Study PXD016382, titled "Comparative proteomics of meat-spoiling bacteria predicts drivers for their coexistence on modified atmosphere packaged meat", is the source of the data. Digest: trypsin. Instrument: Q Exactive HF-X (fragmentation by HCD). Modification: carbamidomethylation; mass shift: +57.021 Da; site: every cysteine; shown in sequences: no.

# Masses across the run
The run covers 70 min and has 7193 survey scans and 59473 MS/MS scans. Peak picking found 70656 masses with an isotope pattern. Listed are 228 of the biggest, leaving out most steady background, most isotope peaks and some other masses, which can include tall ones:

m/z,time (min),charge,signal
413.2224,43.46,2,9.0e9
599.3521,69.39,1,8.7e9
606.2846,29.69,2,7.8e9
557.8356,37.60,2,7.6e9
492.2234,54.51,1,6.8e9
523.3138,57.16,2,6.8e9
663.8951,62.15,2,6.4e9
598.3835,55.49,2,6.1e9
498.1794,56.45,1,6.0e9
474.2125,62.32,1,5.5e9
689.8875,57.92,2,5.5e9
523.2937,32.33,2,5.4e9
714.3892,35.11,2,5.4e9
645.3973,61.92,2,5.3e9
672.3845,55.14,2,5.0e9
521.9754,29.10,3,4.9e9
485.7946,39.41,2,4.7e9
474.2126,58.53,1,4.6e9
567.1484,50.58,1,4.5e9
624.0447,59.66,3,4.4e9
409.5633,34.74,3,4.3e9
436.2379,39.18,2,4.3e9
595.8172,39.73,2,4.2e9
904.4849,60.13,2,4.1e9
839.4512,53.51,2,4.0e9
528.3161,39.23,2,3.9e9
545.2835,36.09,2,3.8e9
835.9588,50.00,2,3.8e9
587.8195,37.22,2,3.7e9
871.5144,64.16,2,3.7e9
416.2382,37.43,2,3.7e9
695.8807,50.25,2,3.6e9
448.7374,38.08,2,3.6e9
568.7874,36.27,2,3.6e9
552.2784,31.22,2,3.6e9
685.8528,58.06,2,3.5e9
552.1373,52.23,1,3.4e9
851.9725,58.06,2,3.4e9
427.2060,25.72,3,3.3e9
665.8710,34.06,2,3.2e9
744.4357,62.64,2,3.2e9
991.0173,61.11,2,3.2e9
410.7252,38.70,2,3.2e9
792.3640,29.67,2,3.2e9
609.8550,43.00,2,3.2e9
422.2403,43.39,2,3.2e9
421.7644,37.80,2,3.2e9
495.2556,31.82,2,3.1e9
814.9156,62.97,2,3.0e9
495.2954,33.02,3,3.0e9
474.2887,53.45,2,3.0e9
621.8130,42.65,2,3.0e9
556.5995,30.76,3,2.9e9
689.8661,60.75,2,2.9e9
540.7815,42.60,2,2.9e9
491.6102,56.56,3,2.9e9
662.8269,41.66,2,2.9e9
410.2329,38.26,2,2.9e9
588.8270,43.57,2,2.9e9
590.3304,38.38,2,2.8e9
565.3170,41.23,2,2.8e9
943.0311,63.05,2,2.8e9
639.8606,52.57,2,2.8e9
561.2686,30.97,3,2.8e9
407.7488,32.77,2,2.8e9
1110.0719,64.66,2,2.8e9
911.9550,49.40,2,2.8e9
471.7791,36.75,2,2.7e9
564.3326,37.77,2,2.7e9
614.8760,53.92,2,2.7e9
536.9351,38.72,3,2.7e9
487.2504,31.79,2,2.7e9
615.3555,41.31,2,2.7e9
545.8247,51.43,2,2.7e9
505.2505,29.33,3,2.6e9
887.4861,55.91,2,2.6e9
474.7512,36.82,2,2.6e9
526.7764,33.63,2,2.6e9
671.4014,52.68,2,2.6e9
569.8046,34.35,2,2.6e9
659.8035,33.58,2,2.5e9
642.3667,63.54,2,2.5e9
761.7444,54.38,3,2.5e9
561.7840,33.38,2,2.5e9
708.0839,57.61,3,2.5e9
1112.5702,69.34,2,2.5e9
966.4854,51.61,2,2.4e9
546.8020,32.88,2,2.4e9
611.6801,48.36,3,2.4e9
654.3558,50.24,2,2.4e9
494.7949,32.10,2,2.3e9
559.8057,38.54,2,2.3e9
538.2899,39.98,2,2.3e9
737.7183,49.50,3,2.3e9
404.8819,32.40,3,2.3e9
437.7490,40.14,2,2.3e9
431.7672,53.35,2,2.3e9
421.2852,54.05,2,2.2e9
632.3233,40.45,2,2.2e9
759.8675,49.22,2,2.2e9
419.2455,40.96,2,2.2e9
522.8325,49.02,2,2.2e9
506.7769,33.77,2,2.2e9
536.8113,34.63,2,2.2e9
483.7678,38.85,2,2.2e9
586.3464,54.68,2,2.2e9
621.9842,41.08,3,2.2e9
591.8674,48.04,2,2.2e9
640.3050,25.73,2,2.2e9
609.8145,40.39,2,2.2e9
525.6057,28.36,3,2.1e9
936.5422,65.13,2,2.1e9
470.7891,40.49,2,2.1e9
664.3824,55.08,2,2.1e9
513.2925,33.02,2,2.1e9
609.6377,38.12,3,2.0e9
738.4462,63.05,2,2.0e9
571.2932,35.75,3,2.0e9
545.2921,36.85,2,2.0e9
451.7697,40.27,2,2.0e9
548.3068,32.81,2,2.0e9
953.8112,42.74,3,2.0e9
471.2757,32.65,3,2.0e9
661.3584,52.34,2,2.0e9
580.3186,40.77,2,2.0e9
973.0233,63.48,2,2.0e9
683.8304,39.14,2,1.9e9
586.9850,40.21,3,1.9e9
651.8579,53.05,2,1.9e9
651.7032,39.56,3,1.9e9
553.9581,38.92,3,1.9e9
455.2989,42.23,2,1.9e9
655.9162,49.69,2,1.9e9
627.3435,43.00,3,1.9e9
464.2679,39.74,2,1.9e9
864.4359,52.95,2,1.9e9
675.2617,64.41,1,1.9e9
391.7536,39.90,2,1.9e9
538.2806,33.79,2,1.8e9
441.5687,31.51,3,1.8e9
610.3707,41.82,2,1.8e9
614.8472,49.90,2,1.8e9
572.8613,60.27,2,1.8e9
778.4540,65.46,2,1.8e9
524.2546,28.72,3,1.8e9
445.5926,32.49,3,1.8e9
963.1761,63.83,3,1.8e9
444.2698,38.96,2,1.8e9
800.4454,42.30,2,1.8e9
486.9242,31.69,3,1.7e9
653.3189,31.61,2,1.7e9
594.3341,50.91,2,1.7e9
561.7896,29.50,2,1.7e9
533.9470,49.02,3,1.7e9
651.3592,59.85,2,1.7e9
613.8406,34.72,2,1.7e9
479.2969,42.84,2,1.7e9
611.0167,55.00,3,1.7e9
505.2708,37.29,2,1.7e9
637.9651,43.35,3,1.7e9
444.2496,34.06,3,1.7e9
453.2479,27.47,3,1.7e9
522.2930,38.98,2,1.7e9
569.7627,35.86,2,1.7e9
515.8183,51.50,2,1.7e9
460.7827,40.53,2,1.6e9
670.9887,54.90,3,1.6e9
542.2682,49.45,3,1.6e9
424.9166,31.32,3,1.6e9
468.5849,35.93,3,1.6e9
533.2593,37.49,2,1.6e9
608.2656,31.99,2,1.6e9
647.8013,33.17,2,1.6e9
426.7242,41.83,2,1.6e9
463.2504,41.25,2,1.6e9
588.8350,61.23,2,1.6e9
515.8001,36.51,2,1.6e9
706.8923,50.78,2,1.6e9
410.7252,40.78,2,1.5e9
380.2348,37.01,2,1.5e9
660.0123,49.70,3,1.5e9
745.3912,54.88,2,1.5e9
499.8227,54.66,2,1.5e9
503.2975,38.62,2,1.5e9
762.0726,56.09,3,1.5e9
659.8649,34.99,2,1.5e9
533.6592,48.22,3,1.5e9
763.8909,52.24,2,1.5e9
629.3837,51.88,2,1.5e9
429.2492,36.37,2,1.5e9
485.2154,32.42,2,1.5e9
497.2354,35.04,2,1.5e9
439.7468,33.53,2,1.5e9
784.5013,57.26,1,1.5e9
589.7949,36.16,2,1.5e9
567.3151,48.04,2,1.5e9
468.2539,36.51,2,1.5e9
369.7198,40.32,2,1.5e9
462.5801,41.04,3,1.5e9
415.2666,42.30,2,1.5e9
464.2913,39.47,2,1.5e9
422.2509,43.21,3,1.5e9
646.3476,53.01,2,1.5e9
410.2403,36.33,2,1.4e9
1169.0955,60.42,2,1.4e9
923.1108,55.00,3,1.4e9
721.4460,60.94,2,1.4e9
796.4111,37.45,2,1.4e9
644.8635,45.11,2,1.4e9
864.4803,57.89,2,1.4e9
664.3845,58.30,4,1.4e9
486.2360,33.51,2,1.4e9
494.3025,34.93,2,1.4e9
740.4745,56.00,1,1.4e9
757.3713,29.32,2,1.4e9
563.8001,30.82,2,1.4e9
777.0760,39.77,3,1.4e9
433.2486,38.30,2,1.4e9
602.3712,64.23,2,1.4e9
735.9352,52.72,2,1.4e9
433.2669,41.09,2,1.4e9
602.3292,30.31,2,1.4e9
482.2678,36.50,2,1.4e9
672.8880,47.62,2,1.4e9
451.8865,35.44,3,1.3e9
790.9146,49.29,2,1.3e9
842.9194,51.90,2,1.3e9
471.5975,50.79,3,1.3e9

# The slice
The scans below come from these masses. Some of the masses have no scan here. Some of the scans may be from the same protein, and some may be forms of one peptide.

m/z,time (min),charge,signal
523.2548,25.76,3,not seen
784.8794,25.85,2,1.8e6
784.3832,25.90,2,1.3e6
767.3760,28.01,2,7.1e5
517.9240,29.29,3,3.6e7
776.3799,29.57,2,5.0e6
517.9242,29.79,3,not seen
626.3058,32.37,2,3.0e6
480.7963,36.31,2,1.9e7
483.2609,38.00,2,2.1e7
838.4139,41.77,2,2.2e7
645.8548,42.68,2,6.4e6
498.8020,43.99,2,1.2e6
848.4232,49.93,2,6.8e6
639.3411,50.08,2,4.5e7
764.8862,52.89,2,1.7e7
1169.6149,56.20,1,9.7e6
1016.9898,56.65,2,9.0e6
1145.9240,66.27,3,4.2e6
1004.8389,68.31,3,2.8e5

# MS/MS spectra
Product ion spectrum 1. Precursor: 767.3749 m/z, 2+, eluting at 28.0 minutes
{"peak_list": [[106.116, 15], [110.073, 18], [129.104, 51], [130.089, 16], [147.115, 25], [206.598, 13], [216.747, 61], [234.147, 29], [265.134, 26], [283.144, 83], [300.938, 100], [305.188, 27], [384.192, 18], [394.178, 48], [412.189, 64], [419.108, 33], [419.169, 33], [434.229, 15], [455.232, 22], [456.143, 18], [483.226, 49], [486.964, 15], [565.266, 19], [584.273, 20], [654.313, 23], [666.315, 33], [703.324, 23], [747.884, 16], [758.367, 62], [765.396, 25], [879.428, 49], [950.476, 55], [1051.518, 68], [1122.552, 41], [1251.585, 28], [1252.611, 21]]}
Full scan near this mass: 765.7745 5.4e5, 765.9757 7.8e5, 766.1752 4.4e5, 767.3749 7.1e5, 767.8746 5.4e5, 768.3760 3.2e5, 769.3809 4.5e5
Rank 1: D[Dehydrated]GKEATANVTMEASK
Confidence: probable
What each peak is: 147.115 y1 +K | 234.147 y2 +S | 305.188 y3 +A | 434.229 y4 +E | 565.266 y5 +M | 666.315 y6 +T | 765.396 y7 +V | 879.428 y8 +N | 950.476 y9 +A | 1051.518 y10 +T | 1122.552 y11 +A | 1251.585 y12 +E | 283.144 b3 +D[Dehydrated]GK | 412.189 b4 +E | 483.226 b5 +A | 584.273 b6 +T | 129.104 y1-H2O | 130.089 y1-NH3 | 265.134 b3-H2O | 394.178 b4-H2O | 384.192 a4 | 455.232 a5 | 758.367 p-H2O++

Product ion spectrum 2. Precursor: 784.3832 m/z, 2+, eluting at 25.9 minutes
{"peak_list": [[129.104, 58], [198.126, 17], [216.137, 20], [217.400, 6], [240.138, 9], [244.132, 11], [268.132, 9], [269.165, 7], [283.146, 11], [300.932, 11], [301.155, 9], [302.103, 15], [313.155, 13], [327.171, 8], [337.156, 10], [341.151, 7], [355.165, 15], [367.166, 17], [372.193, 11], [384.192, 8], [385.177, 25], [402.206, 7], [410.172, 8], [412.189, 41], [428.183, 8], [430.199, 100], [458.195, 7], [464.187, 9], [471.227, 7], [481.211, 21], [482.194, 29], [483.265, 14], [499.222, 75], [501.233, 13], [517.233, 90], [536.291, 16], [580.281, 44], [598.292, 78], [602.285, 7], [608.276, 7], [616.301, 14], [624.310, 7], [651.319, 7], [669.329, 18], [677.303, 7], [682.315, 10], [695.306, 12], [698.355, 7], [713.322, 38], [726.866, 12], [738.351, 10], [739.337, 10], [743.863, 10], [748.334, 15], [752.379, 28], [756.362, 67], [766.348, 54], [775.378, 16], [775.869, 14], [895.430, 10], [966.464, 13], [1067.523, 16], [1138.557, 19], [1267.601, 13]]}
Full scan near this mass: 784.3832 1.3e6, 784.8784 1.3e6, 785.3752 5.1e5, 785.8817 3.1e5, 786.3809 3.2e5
Rank 1: DGKEATANVTM[Oxidation]EASK
Confidence: probable
What each peak is: 682.315 y6 | 895.430 y8 +NV | 966.464 y9 +A | 1067.523 y10 +T | 1138.557 y11 +A | 1267.601 y12 +E | 698.355 y13++ +K | 726.866 y14++ +G | 301.155 b3 +DGK | 430.199 b4 +E | 501.233 b5 +A | 602.285 b6 +T | 129.104 y1-H2O | 216.137 y2-H2O | 283.146 b3-H2O | 412.189 b4-H2O | 385.177 b8-H2O++ | 402.206 a4 | 752.379 p-CH4SO++ | 775.378 p-H2O++ | 775.869 p-NH3++ | 244.132 int. ATA

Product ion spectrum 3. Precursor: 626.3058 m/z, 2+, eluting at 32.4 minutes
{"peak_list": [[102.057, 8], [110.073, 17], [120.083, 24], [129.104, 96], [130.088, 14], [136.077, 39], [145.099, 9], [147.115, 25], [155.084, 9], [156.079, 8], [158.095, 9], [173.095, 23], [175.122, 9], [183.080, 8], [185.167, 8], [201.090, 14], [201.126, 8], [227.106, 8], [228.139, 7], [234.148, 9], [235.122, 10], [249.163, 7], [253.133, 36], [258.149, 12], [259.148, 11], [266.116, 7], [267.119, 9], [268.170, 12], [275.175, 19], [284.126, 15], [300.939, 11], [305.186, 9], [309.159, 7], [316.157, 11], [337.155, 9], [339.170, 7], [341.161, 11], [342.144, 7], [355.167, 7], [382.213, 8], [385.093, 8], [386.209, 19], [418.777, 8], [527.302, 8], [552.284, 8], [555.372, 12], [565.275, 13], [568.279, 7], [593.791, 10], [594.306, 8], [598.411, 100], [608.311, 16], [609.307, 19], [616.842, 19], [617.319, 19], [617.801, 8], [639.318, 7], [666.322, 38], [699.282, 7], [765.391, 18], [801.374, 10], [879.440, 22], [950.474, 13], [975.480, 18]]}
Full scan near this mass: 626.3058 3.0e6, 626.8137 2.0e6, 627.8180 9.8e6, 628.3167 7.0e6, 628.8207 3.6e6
Relative to scan 1, the neutral mass is about 282.14 Da lighter. Recurring here: scan 1's y1, y2, y3, y5, y6, y7, y8 and y9. Shifted by that mass: scan 1's b5 to 201.090 (b2 here).
Rank 1: EATANVTMEASK
Confidence: confident
What each peak is: 147.115 y1 +K | 234.148 y2 +S | 305.186 y3 +A | 565.275 y5 +ME | 666.322 y6 +T | 765.391 y7 +V | 879.440 y8 +N | 950.474 y9 +A | 201.090 b2 +EA | 129.104 y1-H2O | 130.088 y1-NH3 | 183.080 b2-H2O | 284.126 b3-H2O | 355.167 b4-H2O | 568.279 b6-H2O | 102.057 a1 | 173.095 a2 | 386.209 int. TANV

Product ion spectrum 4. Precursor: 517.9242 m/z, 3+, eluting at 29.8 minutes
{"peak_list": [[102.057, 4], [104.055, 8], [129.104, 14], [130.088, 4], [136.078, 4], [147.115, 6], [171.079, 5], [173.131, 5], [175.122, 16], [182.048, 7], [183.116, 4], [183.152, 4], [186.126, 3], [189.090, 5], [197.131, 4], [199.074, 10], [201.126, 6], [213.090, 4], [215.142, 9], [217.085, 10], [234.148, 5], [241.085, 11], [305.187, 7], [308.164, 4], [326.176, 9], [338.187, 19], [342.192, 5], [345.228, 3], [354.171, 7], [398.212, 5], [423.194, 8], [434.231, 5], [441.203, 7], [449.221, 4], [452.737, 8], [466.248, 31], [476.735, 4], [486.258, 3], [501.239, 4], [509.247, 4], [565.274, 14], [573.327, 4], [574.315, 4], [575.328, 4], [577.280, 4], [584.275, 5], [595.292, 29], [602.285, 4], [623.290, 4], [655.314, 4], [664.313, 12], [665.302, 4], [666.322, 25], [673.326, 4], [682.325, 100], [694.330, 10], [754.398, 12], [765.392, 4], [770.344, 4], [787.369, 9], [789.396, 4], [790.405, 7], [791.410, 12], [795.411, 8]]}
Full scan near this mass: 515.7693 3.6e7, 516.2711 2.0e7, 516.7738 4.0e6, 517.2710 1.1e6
Compared with scan 2, the neutral mass is about 16.00 Da lighter. Shared peaks include scan 2's b5 and b6. Moved by the same mass: that scan's y6 to 666.322.
Rank 1: DGKEATANVTMEASK
Confidence: confident
What each peak is: 147.115 y1 +K | 234.148 y2 +S | 305.187 y3 +A | 434.231 y4 +E | 565.274 y5 +M | 666.322 y6 +T | 765.392 y7 +V | 501.239 b5 | 602.285 b6 +T | 673.326 b7 +A | 787.369 b8 +N | 129.104 y1-H2O | 130.088 y1-NH3 | 584.275 b6-H2O | 655.314 b7-H2O | 770.344 b8-NH3 | 102.057 imm(E) | 104.055 imm(M)

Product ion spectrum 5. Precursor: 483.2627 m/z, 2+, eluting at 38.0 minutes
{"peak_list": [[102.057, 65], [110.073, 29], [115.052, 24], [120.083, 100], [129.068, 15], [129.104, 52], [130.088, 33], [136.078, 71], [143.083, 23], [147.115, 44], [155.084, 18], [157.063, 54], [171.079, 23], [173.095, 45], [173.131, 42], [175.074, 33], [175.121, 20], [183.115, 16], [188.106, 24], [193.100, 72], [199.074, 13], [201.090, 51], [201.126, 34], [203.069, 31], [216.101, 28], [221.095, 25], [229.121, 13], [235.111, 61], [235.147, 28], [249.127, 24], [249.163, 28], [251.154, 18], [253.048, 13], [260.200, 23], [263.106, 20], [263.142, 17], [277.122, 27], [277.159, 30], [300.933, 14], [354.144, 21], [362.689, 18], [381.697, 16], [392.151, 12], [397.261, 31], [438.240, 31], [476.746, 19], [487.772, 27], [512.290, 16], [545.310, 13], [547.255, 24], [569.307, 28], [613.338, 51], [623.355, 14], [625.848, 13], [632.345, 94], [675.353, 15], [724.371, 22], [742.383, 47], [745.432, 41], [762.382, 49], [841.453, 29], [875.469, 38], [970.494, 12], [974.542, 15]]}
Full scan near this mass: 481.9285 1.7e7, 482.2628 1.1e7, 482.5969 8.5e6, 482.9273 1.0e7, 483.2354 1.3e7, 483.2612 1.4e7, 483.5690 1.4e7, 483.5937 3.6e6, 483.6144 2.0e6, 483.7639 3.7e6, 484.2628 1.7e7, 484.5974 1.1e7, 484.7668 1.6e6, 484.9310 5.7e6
Rank 1: GYISQLER
Confidence: confident
What each peak is: 175.121 y1 +R | 545.310 y4 +QLE | 632.345 y5 +S | 745.432 y6 +I | 221.095 b2 +GY | 193.100 a2 | 102.057 imm(E) | 136.078 imm(Y)
Probable second peptide in the scan: NTDFEVETDHLK [z=3] - 147.115 y1 | 216.101 b2 | 260.200 y2 | 397.261 y3 | 512.290 y4 | 613.338 y5 | 742.383 y6 | 841.453 y7 | 970.494 y8

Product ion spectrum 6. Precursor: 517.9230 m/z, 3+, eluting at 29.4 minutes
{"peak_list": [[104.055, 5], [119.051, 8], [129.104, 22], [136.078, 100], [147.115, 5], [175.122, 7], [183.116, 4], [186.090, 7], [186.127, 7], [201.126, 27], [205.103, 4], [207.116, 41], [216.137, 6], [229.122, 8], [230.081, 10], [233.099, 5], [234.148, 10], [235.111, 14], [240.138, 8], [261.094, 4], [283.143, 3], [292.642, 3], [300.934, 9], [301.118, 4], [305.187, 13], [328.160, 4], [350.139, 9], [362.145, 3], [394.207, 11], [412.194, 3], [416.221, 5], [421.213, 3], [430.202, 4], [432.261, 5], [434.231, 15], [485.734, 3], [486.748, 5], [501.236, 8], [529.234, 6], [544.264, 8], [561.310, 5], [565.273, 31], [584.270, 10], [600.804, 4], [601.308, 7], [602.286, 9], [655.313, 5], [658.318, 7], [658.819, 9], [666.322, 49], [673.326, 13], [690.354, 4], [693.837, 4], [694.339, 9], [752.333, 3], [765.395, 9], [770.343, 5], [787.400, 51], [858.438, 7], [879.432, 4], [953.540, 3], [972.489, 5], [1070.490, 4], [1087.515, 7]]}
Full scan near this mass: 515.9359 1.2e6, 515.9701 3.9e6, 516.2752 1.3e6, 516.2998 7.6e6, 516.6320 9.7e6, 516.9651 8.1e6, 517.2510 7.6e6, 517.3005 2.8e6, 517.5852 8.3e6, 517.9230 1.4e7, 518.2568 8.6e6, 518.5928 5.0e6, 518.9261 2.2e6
Same precursor as scan 4 and at about the same time. Shared peaks include scan 4's b7, y1, y2, y3, y4, y5, y6 and y7.
Rank 1: DGKEATANVTMEASK
Confidence: confident
What each peak is: 147.115 y1 +K | 234.148 y2 +S | 305.187 y3 +A | 434.231 y4 +E | 565.273 y5 +M | 666.322 y6 +T | 765.395 y7 +V | 879.432 y8 +N | 690.354 y13++ | 430.202 b4 | 501.236 b5 +A | 602.286 b6 +T | 673.326 b7 +A | 129.104 y1-H2O | 216.137 y2-H2O | 416.221 y4-H2O | 283.143 b3-H2O | 584.270 b6-H2O | 292.642 b6-H2O++ | 655.313 b7-H2O | 328.160 b7-H2O++ | 770.343 b8-NH3 | 485.734 b10-NH3++ | 362.145 int. TME | 104.055 imm(M)

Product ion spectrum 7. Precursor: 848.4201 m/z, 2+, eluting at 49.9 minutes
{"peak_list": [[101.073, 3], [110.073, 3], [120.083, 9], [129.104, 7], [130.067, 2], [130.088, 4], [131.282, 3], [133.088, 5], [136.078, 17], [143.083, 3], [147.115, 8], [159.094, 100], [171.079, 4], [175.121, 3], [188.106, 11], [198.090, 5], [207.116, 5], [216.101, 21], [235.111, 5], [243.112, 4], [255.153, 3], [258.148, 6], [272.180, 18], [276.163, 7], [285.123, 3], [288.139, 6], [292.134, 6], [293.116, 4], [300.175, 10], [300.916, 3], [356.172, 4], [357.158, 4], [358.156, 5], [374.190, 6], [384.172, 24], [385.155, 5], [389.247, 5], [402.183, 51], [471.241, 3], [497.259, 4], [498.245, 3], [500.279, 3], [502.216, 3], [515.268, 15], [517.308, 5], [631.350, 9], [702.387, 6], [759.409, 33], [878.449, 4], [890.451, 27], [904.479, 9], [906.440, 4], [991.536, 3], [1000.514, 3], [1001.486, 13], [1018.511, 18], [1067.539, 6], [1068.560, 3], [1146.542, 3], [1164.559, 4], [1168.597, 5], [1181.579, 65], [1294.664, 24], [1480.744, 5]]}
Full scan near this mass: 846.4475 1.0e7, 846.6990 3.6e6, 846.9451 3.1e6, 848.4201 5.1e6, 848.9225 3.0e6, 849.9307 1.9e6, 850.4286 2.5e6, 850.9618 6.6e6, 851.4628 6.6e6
Rank 1: NTWIYQMGANQIEK
Confidence: confident
What each peak is: 147.115 y1 +K | 389.247 y3 +IE | 517.308 y4 +Q | 631.350 y5 +N | 702.387 y6 +A | 759.409 y7 +G | 890.451 y8 +M | 1018.511 y9 +Q | 1181.579 y10 +Y | 1294.664 y11 +I | 1480.744 y12 +W | 216.101 b2 +NT | 402.183 b3 +W | 515.268 b4 +I | 129.104 y1-H2O | 130.088 y1-NH3 | 258.148 y2-H2O | 500.279 y4-NH3 | 1001.486 y9-NH3 | 1164.559 y10-NH3 | 198.090 b2-H2O | 384.172 b3-H2O | 385.155 b3-NH3 | 497.259 b4-H2O | 498.245 b4-NH3 | 188.106 a2 | 374.190 a3 | 243.112 int. NQ | 272.180 int. WI-CO | 288.139 int. TW | 292.134 int. YQ | 300.175 int. WI | 101.073 imm(Q) | 136.078 imm(Y) | 159.094 imm(W)

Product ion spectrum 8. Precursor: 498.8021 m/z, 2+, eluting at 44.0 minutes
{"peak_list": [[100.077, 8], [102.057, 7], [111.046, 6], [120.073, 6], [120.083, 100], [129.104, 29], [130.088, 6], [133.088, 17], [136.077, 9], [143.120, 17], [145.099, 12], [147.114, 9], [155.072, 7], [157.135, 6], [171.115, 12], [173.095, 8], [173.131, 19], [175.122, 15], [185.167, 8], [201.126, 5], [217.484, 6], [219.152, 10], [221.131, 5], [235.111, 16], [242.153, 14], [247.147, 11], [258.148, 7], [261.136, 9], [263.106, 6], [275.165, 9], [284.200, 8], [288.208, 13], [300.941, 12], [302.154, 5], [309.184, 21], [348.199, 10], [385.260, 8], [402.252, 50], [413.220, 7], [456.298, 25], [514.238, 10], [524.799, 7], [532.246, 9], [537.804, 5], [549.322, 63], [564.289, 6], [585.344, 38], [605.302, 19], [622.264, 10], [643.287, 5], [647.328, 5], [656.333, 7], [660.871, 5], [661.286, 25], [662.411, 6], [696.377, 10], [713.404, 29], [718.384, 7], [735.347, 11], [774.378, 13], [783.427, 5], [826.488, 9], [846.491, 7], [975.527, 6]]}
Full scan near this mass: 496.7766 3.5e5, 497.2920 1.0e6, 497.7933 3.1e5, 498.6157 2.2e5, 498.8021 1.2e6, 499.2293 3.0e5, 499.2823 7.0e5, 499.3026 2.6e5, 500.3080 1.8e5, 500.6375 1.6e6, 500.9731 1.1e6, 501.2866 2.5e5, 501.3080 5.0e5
Rank 1: GLLQEAPLR
Confidence: confident
What each peak is: 175.122 y1 +R | 288.208 y2 +L | 385.260 y3 +P | 456.298 y4 +A | 585.344 y5 +E | 713.404 y6 +Q | 826.488 y7 +L | 171.115 b2 +GL | 284.200 b3 +L | 696.377 y6-NH3 | 348.199 y6-H2O++ | 143.120 a2 | 102.057 imm(E)

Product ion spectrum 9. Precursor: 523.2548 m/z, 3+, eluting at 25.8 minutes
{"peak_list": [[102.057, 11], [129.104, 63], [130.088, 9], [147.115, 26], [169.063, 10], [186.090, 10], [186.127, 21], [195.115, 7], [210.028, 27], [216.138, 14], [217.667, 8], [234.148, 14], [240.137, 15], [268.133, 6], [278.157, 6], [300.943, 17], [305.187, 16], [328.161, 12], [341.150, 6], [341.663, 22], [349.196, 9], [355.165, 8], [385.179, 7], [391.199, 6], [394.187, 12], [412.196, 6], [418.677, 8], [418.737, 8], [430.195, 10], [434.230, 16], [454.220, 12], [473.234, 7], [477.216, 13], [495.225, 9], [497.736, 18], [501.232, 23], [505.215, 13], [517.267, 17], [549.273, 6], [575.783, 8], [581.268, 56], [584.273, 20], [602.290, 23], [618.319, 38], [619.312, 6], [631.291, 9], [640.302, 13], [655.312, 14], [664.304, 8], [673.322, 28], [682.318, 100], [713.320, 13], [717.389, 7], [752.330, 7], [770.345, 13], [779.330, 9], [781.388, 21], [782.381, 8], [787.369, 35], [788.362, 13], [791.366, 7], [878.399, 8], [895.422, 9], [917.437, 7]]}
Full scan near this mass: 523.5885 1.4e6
The same neutral mass as scan 2, at another charge and at about the same time. Shared peaks include scan 2's b4, b5, b6, y6 and y8.
Rank 1: DGKEATANVTM[Oxidation]EASK
Confidence: confident
What each peak is: 147.115 y1 +K | 234.148 y2 +S | 305.187 y3 +A | 434.230 y4 +E | 581.268 y5 +M[Oxidation] | 682.318 y6 +T | 341.663 y6++ | 781.388 y7 +V | 391.199 y7++ | 895.422 y8 +N | 430.195 b4 | 501.232 b5 +A | 602.290 b6 +T | 673.322 b7 +A | 787.369 b8 +N | 394.187 b8++ | 129.104 y1-H2O | 130.088 y1-NH3 | 216.138 y2-H2O | 517.267 y5-CH4SO | 618.319 y6-CH4SO | 664.304 y6-H2O | 717.389 y7-CH4SO | 878.399 y8-NH3 | 584.273 b6-H2O | 655.312 b7-H2O | 328.161 b7-H2O++ | 770.345 b8-NH3 | 385.179 b8-H2O++ | 186.090 int. AN | 186.127 int. GK | 102.057 imm(E)

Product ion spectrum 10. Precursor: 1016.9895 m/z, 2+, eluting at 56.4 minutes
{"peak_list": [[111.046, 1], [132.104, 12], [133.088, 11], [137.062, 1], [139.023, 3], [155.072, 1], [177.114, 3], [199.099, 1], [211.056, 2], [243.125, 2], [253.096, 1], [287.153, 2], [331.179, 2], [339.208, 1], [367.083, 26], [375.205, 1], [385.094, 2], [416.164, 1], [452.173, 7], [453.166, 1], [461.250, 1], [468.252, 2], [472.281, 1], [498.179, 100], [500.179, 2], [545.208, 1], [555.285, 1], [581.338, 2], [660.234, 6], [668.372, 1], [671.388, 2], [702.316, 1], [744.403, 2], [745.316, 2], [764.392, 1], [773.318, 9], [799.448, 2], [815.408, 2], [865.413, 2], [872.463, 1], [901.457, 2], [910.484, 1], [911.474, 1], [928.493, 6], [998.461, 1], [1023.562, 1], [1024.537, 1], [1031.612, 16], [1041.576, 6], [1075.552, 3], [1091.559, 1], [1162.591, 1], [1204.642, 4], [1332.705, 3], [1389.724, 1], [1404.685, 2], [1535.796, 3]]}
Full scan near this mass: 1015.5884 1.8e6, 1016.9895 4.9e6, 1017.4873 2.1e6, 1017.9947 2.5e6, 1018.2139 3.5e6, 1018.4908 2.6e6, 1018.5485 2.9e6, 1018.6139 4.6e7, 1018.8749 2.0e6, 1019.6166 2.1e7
Rank 1: no confident match

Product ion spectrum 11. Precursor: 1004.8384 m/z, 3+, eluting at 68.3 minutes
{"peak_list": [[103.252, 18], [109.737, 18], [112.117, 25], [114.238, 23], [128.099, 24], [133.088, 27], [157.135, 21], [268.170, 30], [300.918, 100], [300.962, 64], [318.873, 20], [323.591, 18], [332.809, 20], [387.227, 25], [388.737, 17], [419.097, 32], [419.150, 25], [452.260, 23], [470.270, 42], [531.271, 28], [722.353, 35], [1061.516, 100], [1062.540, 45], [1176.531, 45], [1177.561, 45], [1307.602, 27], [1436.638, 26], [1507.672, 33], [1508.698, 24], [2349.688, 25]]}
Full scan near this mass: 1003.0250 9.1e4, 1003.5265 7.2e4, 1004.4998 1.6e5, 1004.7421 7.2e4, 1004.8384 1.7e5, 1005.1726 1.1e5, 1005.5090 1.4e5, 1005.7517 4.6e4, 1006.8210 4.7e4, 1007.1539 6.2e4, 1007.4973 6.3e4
Rank 1: ATITTP[Oxidation]NLFEASQLAEMDPLETVEDMK selected as M+2
Confidence: probable
What each peak is: 722.353 y6 | 1061.516 y9 +PLE | 531.271 y9++ | 1176.531 y10 +D | 1307.602 y11 +M | 1436.638 y12 +E | 1507.672 y13 +A | 387.227 b4 | 268.170 b3-H2O | 470.270 b5-H2O

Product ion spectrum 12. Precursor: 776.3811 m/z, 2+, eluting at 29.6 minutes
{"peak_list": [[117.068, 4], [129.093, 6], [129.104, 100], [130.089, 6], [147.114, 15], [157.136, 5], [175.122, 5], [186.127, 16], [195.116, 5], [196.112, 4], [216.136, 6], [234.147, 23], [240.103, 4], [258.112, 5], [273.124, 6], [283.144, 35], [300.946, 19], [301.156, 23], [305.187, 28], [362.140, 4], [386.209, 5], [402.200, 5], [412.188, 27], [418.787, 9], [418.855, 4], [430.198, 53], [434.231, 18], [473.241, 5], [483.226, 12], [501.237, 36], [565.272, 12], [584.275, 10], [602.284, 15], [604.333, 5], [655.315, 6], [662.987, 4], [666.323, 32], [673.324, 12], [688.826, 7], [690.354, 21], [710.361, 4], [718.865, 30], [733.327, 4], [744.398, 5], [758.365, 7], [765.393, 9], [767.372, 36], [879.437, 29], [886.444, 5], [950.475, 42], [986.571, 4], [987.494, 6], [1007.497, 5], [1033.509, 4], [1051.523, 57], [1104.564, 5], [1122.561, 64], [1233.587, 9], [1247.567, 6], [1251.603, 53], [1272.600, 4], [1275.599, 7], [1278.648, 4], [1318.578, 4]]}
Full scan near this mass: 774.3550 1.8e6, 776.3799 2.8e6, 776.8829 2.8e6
The same neutral mass as scan 6, in a different charge state and at about the same time. The peaks in common include scan 6's y2, y3, y4, y5, y6, y7, y8 and y13++.
Rank 1: DGKEATANVTMEASK
Confidence: confident
What each peak is: 147.114 y1 +K | 234.147 y2 +S | 305.187 y3 +A | 434.231 y4 +E | 565.272 y5 +M | 666.323 y6 +T | 765.393 y7 +V | 879.437 y8 +N | 950.475 y9 +A | 1051.523 y10 +T | 1122.561 y11 +A | 1251.603 y12 +E | 690.354 y13++ +K | 718.865 y14++ +G | 301.156 b3 +DGK | 430.198 b4 +E | 501.237 b5 +A | 602.284 b6 +T | 673.324 b7 +A | 886.444 b9 +NV | 987.494 b10 +T | 1247.567 b12 +ME | 129.104 y1-H2O | 130.089 y1-NH3 | 216.136 y2-H2O | 1033.509 y10-H2O | 1233.587 y12-H2O | 283.144 b3-H2O | 412.188 b4-H2O | 483.226 b5-H2O | 584.275 b6-H2O | 655.315 b7-H2O | 473.241 a5 | 767.372 p-H2O++ | 186.127 int. GK | 362.140 int. TME | 386.209 int. GKEA

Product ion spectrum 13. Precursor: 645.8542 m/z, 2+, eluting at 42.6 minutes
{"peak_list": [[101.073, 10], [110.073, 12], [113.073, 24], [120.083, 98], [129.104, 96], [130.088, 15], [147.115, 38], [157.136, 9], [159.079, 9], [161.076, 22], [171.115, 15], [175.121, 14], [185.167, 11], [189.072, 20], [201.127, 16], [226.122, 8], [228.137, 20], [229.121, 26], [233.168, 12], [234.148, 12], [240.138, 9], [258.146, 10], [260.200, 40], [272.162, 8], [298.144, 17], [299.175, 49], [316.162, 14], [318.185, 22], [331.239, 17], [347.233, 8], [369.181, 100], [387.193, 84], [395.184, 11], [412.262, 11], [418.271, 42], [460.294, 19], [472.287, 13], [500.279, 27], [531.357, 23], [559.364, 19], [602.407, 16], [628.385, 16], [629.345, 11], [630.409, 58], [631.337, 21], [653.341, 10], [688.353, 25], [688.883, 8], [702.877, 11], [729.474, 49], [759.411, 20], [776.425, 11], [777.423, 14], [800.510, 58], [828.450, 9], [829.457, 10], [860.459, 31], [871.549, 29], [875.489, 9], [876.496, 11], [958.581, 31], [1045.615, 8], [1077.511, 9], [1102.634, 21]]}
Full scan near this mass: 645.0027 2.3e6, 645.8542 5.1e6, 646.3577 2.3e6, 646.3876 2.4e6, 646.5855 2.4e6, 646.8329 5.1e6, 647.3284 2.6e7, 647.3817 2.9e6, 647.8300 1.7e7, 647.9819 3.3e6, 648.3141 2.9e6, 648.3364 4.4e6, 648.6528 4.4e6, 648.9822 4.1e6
Rank 1: GMGSSAAVAVATIR
Confidence: confident
What each peak is: 175.121 y1 +R | 460.294 y4 +ATI | 559.364 y5 +V | 729.474 y7 +VA | 800.510 y8 +A | 871.549 y9 +A | 958.581 y10 +S | 1045.615 y11 +S | 1102.634 y12 +G | 189.072 b2 +GM | 161.076 a2

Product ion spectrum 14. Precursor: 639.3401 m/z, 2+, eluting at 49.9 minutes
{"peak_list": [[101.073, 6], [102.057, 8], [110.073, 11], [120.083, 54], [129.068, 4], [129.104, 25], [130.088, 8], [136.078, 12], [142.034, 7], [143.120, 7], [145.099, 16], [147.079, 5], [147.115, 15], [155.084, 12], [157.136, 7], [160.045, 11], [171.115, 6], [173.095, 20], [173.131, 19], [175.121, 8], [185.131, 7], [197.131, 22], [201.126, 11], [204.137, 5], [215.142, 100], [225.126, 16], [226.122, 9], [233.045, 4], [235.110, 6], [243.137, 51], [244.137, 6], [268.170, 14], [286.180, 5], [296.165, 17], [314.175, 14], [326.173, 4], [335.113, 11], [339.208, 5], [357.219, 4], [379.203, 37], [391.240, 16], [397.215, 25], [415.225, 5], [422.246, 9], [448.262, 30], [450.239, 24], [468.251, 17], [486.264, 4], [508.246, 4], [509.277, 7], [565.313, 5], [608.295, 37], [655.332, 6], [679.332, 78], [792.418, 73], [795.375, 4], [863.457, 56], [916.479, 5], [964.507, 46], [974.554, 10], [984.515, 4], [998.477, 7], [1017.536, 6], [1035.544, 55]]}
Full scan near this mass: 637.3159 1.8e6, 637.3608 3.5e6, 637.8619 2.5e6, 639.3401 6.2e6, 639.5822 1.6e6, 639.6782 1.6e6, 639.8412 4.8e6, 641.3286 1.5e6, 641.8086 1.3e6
Rank 1: ELATALACGPFK
Confidence: confident
What each peak is: 147.115 y1 +K | 391.240 y3 +PF | 448.262 y4 +G | 608.295 y5 +C | 679.332 y6 +A | 792.418 y7 +L | 863.457 y8 +A | 964.507 y9 +T | 1035.544 y10 +A | 243.137 b2 +EL | 314.175 b3 +A | 415.225 b4 +T | 486.264 b5 +A | 129.104 y1-H2O | 130.088 y1-NH3 | 1017.536 y10-H2O | 225.126 b2-H2O | 296.165 b3-H2O | 397.215 b4-H2O | 468.251 b5-H2O | 102.057 a1 | 215.142 a2 | 286.180 a3 | 145.099 int. AT-CO | 155.084 int. GP | 157.136 int. LA-CO | 173.095 int. AT | 185.131 int. LA | 357.219 int. LATA | 120.083 imm(F)

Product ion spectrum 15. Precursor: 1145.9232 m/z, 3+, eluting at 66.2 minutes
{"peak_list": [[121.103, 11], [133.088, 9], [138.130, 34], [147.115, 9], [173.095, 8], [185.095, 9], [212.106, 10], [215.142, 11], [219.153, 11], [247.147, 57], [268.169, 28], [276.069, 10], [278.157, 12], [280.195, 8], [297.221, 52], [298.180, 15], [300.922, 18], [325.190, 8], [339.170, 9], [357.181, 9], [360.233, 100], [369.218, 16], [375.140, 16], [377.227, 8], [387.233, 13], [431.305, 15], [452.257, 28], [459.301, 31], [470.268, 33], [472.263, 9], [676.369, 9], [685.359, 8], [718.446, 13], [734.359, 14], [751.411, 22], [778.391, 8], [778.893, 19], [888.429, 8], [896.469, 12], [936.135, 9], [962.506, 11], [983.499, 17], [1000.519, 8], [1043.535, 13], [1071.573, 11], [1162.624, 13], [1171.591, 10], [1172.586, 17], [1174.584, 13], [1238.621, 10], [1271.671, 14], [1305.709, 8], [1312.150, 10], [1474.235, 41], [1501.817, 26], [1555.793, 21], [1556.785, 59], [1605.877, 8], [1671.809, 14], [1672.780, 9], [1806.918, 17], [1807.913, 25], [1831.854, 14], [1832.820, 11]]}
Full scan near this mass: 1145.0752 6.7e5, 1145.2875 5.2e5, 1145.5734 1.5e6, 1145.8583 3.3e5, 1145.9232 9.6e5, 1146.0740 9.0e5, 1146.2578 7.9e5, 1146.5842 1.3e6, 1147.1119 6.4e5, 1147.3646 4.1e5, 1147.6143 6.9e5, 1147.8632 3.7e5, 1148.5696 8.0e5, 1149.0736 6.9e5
Rank 1: ATITTPNLFEASQLAEMDPLETVEDMKVAAAK selected as M+1
Confidence: probable
What each peak is: 147.115 y1 +K | 360.233 y4 +AAA | 459.301 y5 +V | 718.446 y7 +MK | 962.506 y9 +ED | 1162.624 y11 +TV | 1501.817 y14 +PLE | 751.411 y14++ | 1238.621 y23++ | 1312.150 y24++ +F | 1474.235 y27++ +PNL | 173.095 b2 +AT | 387.233 b4 +IT | 268.169 b3-H2O | 369.218 b4-H2O | 470.268 b5-H2O | 325.190 int. PNL | 472.263 int. PNLF

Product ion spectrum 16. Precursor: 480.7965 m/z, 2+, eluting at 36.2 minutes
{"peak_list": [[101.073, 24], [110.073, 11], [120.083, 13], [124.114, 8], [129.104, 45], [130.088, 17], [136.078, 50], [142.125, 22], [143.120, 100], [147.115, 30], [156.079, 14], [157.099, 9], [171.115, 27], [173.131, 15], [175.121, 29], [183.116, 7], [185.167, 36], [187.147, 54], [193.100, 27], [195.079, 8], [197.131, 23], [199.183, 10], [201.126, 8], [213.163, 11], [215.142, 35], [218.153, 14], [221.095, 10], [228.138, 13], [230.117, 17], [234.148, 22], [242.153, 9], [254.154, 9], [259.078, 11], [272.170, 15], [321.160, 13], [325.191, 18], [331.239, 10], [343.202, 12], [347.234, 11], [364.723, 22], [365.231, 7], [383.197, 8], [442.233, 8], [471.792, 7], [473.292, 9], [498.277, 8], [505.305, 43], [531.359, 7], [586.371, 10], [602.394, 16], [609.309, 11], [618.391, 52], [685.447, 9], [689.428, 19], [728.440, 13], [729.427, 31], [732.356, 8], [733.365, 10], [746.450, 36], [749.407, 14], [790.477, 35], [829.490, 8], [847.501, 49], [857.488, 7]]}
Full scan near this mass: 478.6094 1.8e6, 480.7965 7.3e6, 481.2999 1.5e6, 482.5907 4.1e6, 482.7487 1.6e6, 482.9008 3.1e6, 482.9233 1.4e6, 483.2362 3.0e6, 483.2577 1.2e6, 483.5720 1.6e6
Rank 1: ITQLGTLSK
Confidence: confident
What each peak is: 147.115 y1 +K | 234.148 y2 +S | 347.234 y3 +L | 505.305 y5 +GT | 618.391 y6 +L | 746.450 y7 +Q | 847.501 y8 +T | 215.142 b2 +IT | 343.202 b3 +Q | 129.104 y1-H2O | 130.088 y1-NH3 | 728.440 y7-H2O | 729.427 y7-NH3 | 364.723 y7-H2O++ | 829.490 y8-H2O | 197.131 b2-H2O | 325.191 b3-H2O | 187.147 a2 | 471.792 p-H2O++ | 101.073 imm(Q)

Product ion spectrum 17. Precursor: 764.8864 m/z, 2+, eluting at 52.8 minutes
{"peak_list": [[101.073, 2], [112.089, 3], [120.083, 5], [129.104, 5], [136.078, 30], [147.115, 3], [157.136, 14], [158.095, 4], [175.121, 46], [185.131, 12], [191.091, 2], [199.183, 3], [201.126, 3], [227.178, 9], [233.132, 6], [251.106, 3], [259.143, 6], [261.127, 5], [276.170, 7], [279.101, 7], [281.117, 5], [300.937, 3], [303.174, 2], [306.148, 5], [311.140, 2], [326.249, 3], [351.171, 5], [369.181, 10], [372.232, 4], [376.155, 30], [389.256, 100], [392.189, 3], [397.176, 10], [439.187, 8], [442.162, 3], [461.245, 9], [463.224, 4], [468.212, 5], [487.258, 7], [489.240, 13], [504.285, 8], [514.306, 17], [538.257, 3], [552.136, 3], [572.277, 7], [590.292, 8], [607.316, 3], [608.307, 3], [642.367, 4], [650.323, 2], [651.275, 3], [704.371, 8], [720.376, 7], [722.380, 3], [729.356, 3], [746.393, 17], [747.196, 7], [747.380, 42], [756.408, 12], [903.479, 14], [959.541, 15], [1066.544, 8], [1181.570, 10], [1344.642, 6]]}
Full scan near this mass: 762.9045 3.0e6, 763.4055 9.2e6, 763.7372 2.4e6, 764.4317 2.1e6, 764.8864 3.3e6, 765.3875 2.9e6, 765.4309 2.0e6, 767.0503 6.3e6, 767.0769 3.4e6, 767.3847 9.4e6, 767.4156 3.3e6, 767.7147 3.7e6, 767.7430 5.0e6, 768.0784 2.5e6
Rank 1: ALYDYFNQPLER
Confidence: confident
What each peak is: 175.121 y1 +R | 514.306 y4 +PLE | 642.367 y5 +Q | 756.408 y6 +N | 903.479 y7 +F | 1066.544 y8 +Y | 1181.570 y9 +D | 1344.642 y10 +Y | 185.131 b2 +AL | 463.224 b4 +YD | 158.095 y1-NH3 | 157.136 a2 | 392.189 int. LYD | 101.073 imm(Q) | 112.089 imm(R-NH3) | 120.083 imm(F) | 136.078 imm(Y)

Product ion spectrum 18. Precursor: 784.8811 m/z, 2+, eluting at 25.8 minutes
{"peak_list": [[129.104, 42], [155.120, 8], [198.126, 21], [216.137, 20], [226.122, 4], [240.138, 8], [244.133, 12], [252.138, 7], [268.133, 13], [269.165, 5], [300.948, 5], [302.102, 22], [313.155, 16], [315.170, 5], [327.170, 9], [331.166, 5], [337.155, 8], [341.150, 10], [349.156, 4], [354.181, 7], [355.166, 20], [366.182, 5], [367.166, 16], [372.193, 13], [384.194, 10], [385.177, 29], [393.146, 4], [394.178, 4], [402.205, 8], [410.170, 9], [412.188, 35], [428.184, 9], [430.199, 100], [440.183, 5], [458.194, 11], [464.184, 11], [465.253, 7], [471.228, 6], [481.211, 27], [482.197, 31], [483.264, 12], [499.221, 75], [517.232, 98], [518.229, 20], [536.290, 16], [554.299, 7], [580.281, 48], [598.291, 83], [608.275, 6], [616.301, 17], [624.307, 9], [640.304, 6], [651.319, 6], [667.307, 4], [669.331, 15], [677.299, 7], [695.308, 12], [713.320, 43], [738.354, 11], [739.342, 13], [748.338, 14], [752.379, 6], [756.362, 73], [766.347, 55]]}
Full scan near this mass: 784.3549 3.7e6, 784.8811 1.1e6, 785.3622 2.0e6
Rank 1: not identified

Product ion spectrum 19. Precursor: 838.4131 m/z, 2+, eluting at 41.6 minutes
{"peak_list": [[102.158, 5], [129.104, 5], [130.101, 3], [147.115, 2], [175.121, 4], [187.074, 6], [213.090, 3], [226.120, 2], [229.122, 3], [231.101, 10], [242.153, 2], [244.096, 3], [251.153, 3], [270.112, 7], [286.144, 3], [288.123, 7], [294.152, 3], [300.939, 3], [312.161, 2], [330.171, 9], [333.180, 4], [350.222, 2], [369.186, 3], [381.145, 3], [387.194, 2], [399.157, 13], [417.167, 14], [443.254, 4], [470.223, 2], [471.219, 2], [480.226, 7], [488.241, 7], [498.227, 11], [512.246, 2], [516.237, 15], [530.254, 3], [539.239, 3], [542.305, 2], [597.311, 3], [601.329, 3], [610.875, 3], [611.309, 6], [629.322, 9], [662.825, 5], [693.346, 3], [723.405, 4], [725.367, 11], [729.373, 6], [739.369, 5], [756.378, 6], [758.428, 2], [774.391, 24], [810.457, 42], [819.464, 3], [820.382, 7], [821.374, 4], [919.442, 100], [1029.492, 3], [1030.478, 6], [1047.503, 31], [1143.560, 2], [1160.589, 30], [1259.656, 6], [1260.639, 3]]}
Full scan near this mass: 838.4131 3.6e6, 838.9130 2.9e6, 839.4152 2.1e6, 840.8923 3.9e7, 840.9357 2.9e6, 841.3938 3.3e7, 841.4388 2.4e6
Rank 1: GETEVLQPENVSSMR
Confidence: confident
What each peak is: 175.121 y1 +R | 480.226 y4 +SSM | 693.346 y6 +NV | 919.442 y8 +PE | 1047.503 y9 +Q | 1160.589 y10 +L | 1259.656 y11 +V | 187.074 b2 +GE | 288.123 b3 +T | 417.167 b4 +E | 516.237 b5 +V | 629.322 b6 +L | 1029.492 y9-H2O | 1030.478 y9-NH3 | 1143.560 y10-NH3 | 270.112 b3-H2O | 399.157 b4-H2O | 498.227 b5-H2O | 611.309 b6-H2O | 739.369 b7-H2O | 488.241 a5 | 601.329 a6 | 213.090 int. ET-H2O | 226.120 int. QP | 229.122 int. EV | 231.101 int. ET | 242.153 int. LQ | 244.096 int. EN | 312.161 int. TEV-H2O | 330.171 int. TEV | 443.254 int. TEVL

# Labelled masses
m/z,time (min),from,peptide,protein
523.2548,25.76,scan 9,DGKEATANVTM[Oxidation]EASK,Serine protease (A0A2R8A4C0)
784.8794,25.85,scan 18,not assigned,-
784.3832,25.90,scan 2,DGKEATANVTM[Oxidation]EASK,Serine protease (A0A2R8A4C0)
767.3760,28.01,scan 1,D[Dehydrated]GKEATANVTMEASK,Serine protease (A0A2R8A4C0)
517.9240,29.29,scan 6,DGKEATANVTMEASK,Serine protease (A0A2R8A4C0)
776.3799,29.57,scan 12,DGKEATANVTMEASK,Serine protease (A0A2R8A4C0)
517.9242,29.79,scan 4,DGKEATANVTMEASK,Serine protease (A0A2R8A4C0)
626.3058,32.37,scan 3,EATANVTMEASK,Serine protease (A0A2R8A4C0)
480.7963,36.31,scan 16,ITQLGTLSK,mvk
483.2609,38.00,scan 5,GYISQLER,XRE family transcriptional regulator (A0A2R8A3K9)
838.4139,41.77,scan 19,GETEVLQPENVSSMR,thiD
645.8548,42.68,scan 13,GMGSSAAVAVATIR,mvk
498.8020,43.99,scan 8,GLLQEAPLR,mvk
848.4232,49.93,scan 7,NTWIYQMGANQIEK,mvk
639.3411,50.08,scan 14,ELATALACGPFK,thiD
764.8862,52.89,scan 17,ALYDYFNQPLER,mvk
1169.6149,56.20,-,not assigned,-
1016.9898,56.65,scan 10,not assigned,-
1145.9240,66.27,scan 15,ATITTPNLFEASQLAEMDPLETVEDMKVAAAK selected as M+1,thiD
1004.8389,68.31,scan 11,ATITTP[Oxidation]NLFEASQLAEMDPLETVEDMK selected as M+2,thiD

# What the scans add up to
- Scans 1, 2, 3, 4, 6, 9 and 12: 2 peptides of Serine protease (CKN69_02795, A0A2R8A4C0). These scans cover residues 461-475 of its 477 residues.
- Scans 7, 8, 13, 16 and 17: 5 peptides of Mevalonate kinase (mvk, A0AAW8R9G5). These scans cover residues 60-68, 103-128, 212-220 and 305-318 of its 318 residues.
- Scans 11, 14, 15 and 19: 4 peptides of pyridoxal kinase (thiD, A0A2R8A3N0). These scans cover residues 65-76, 114-128 and 135-166 of its 268 residues.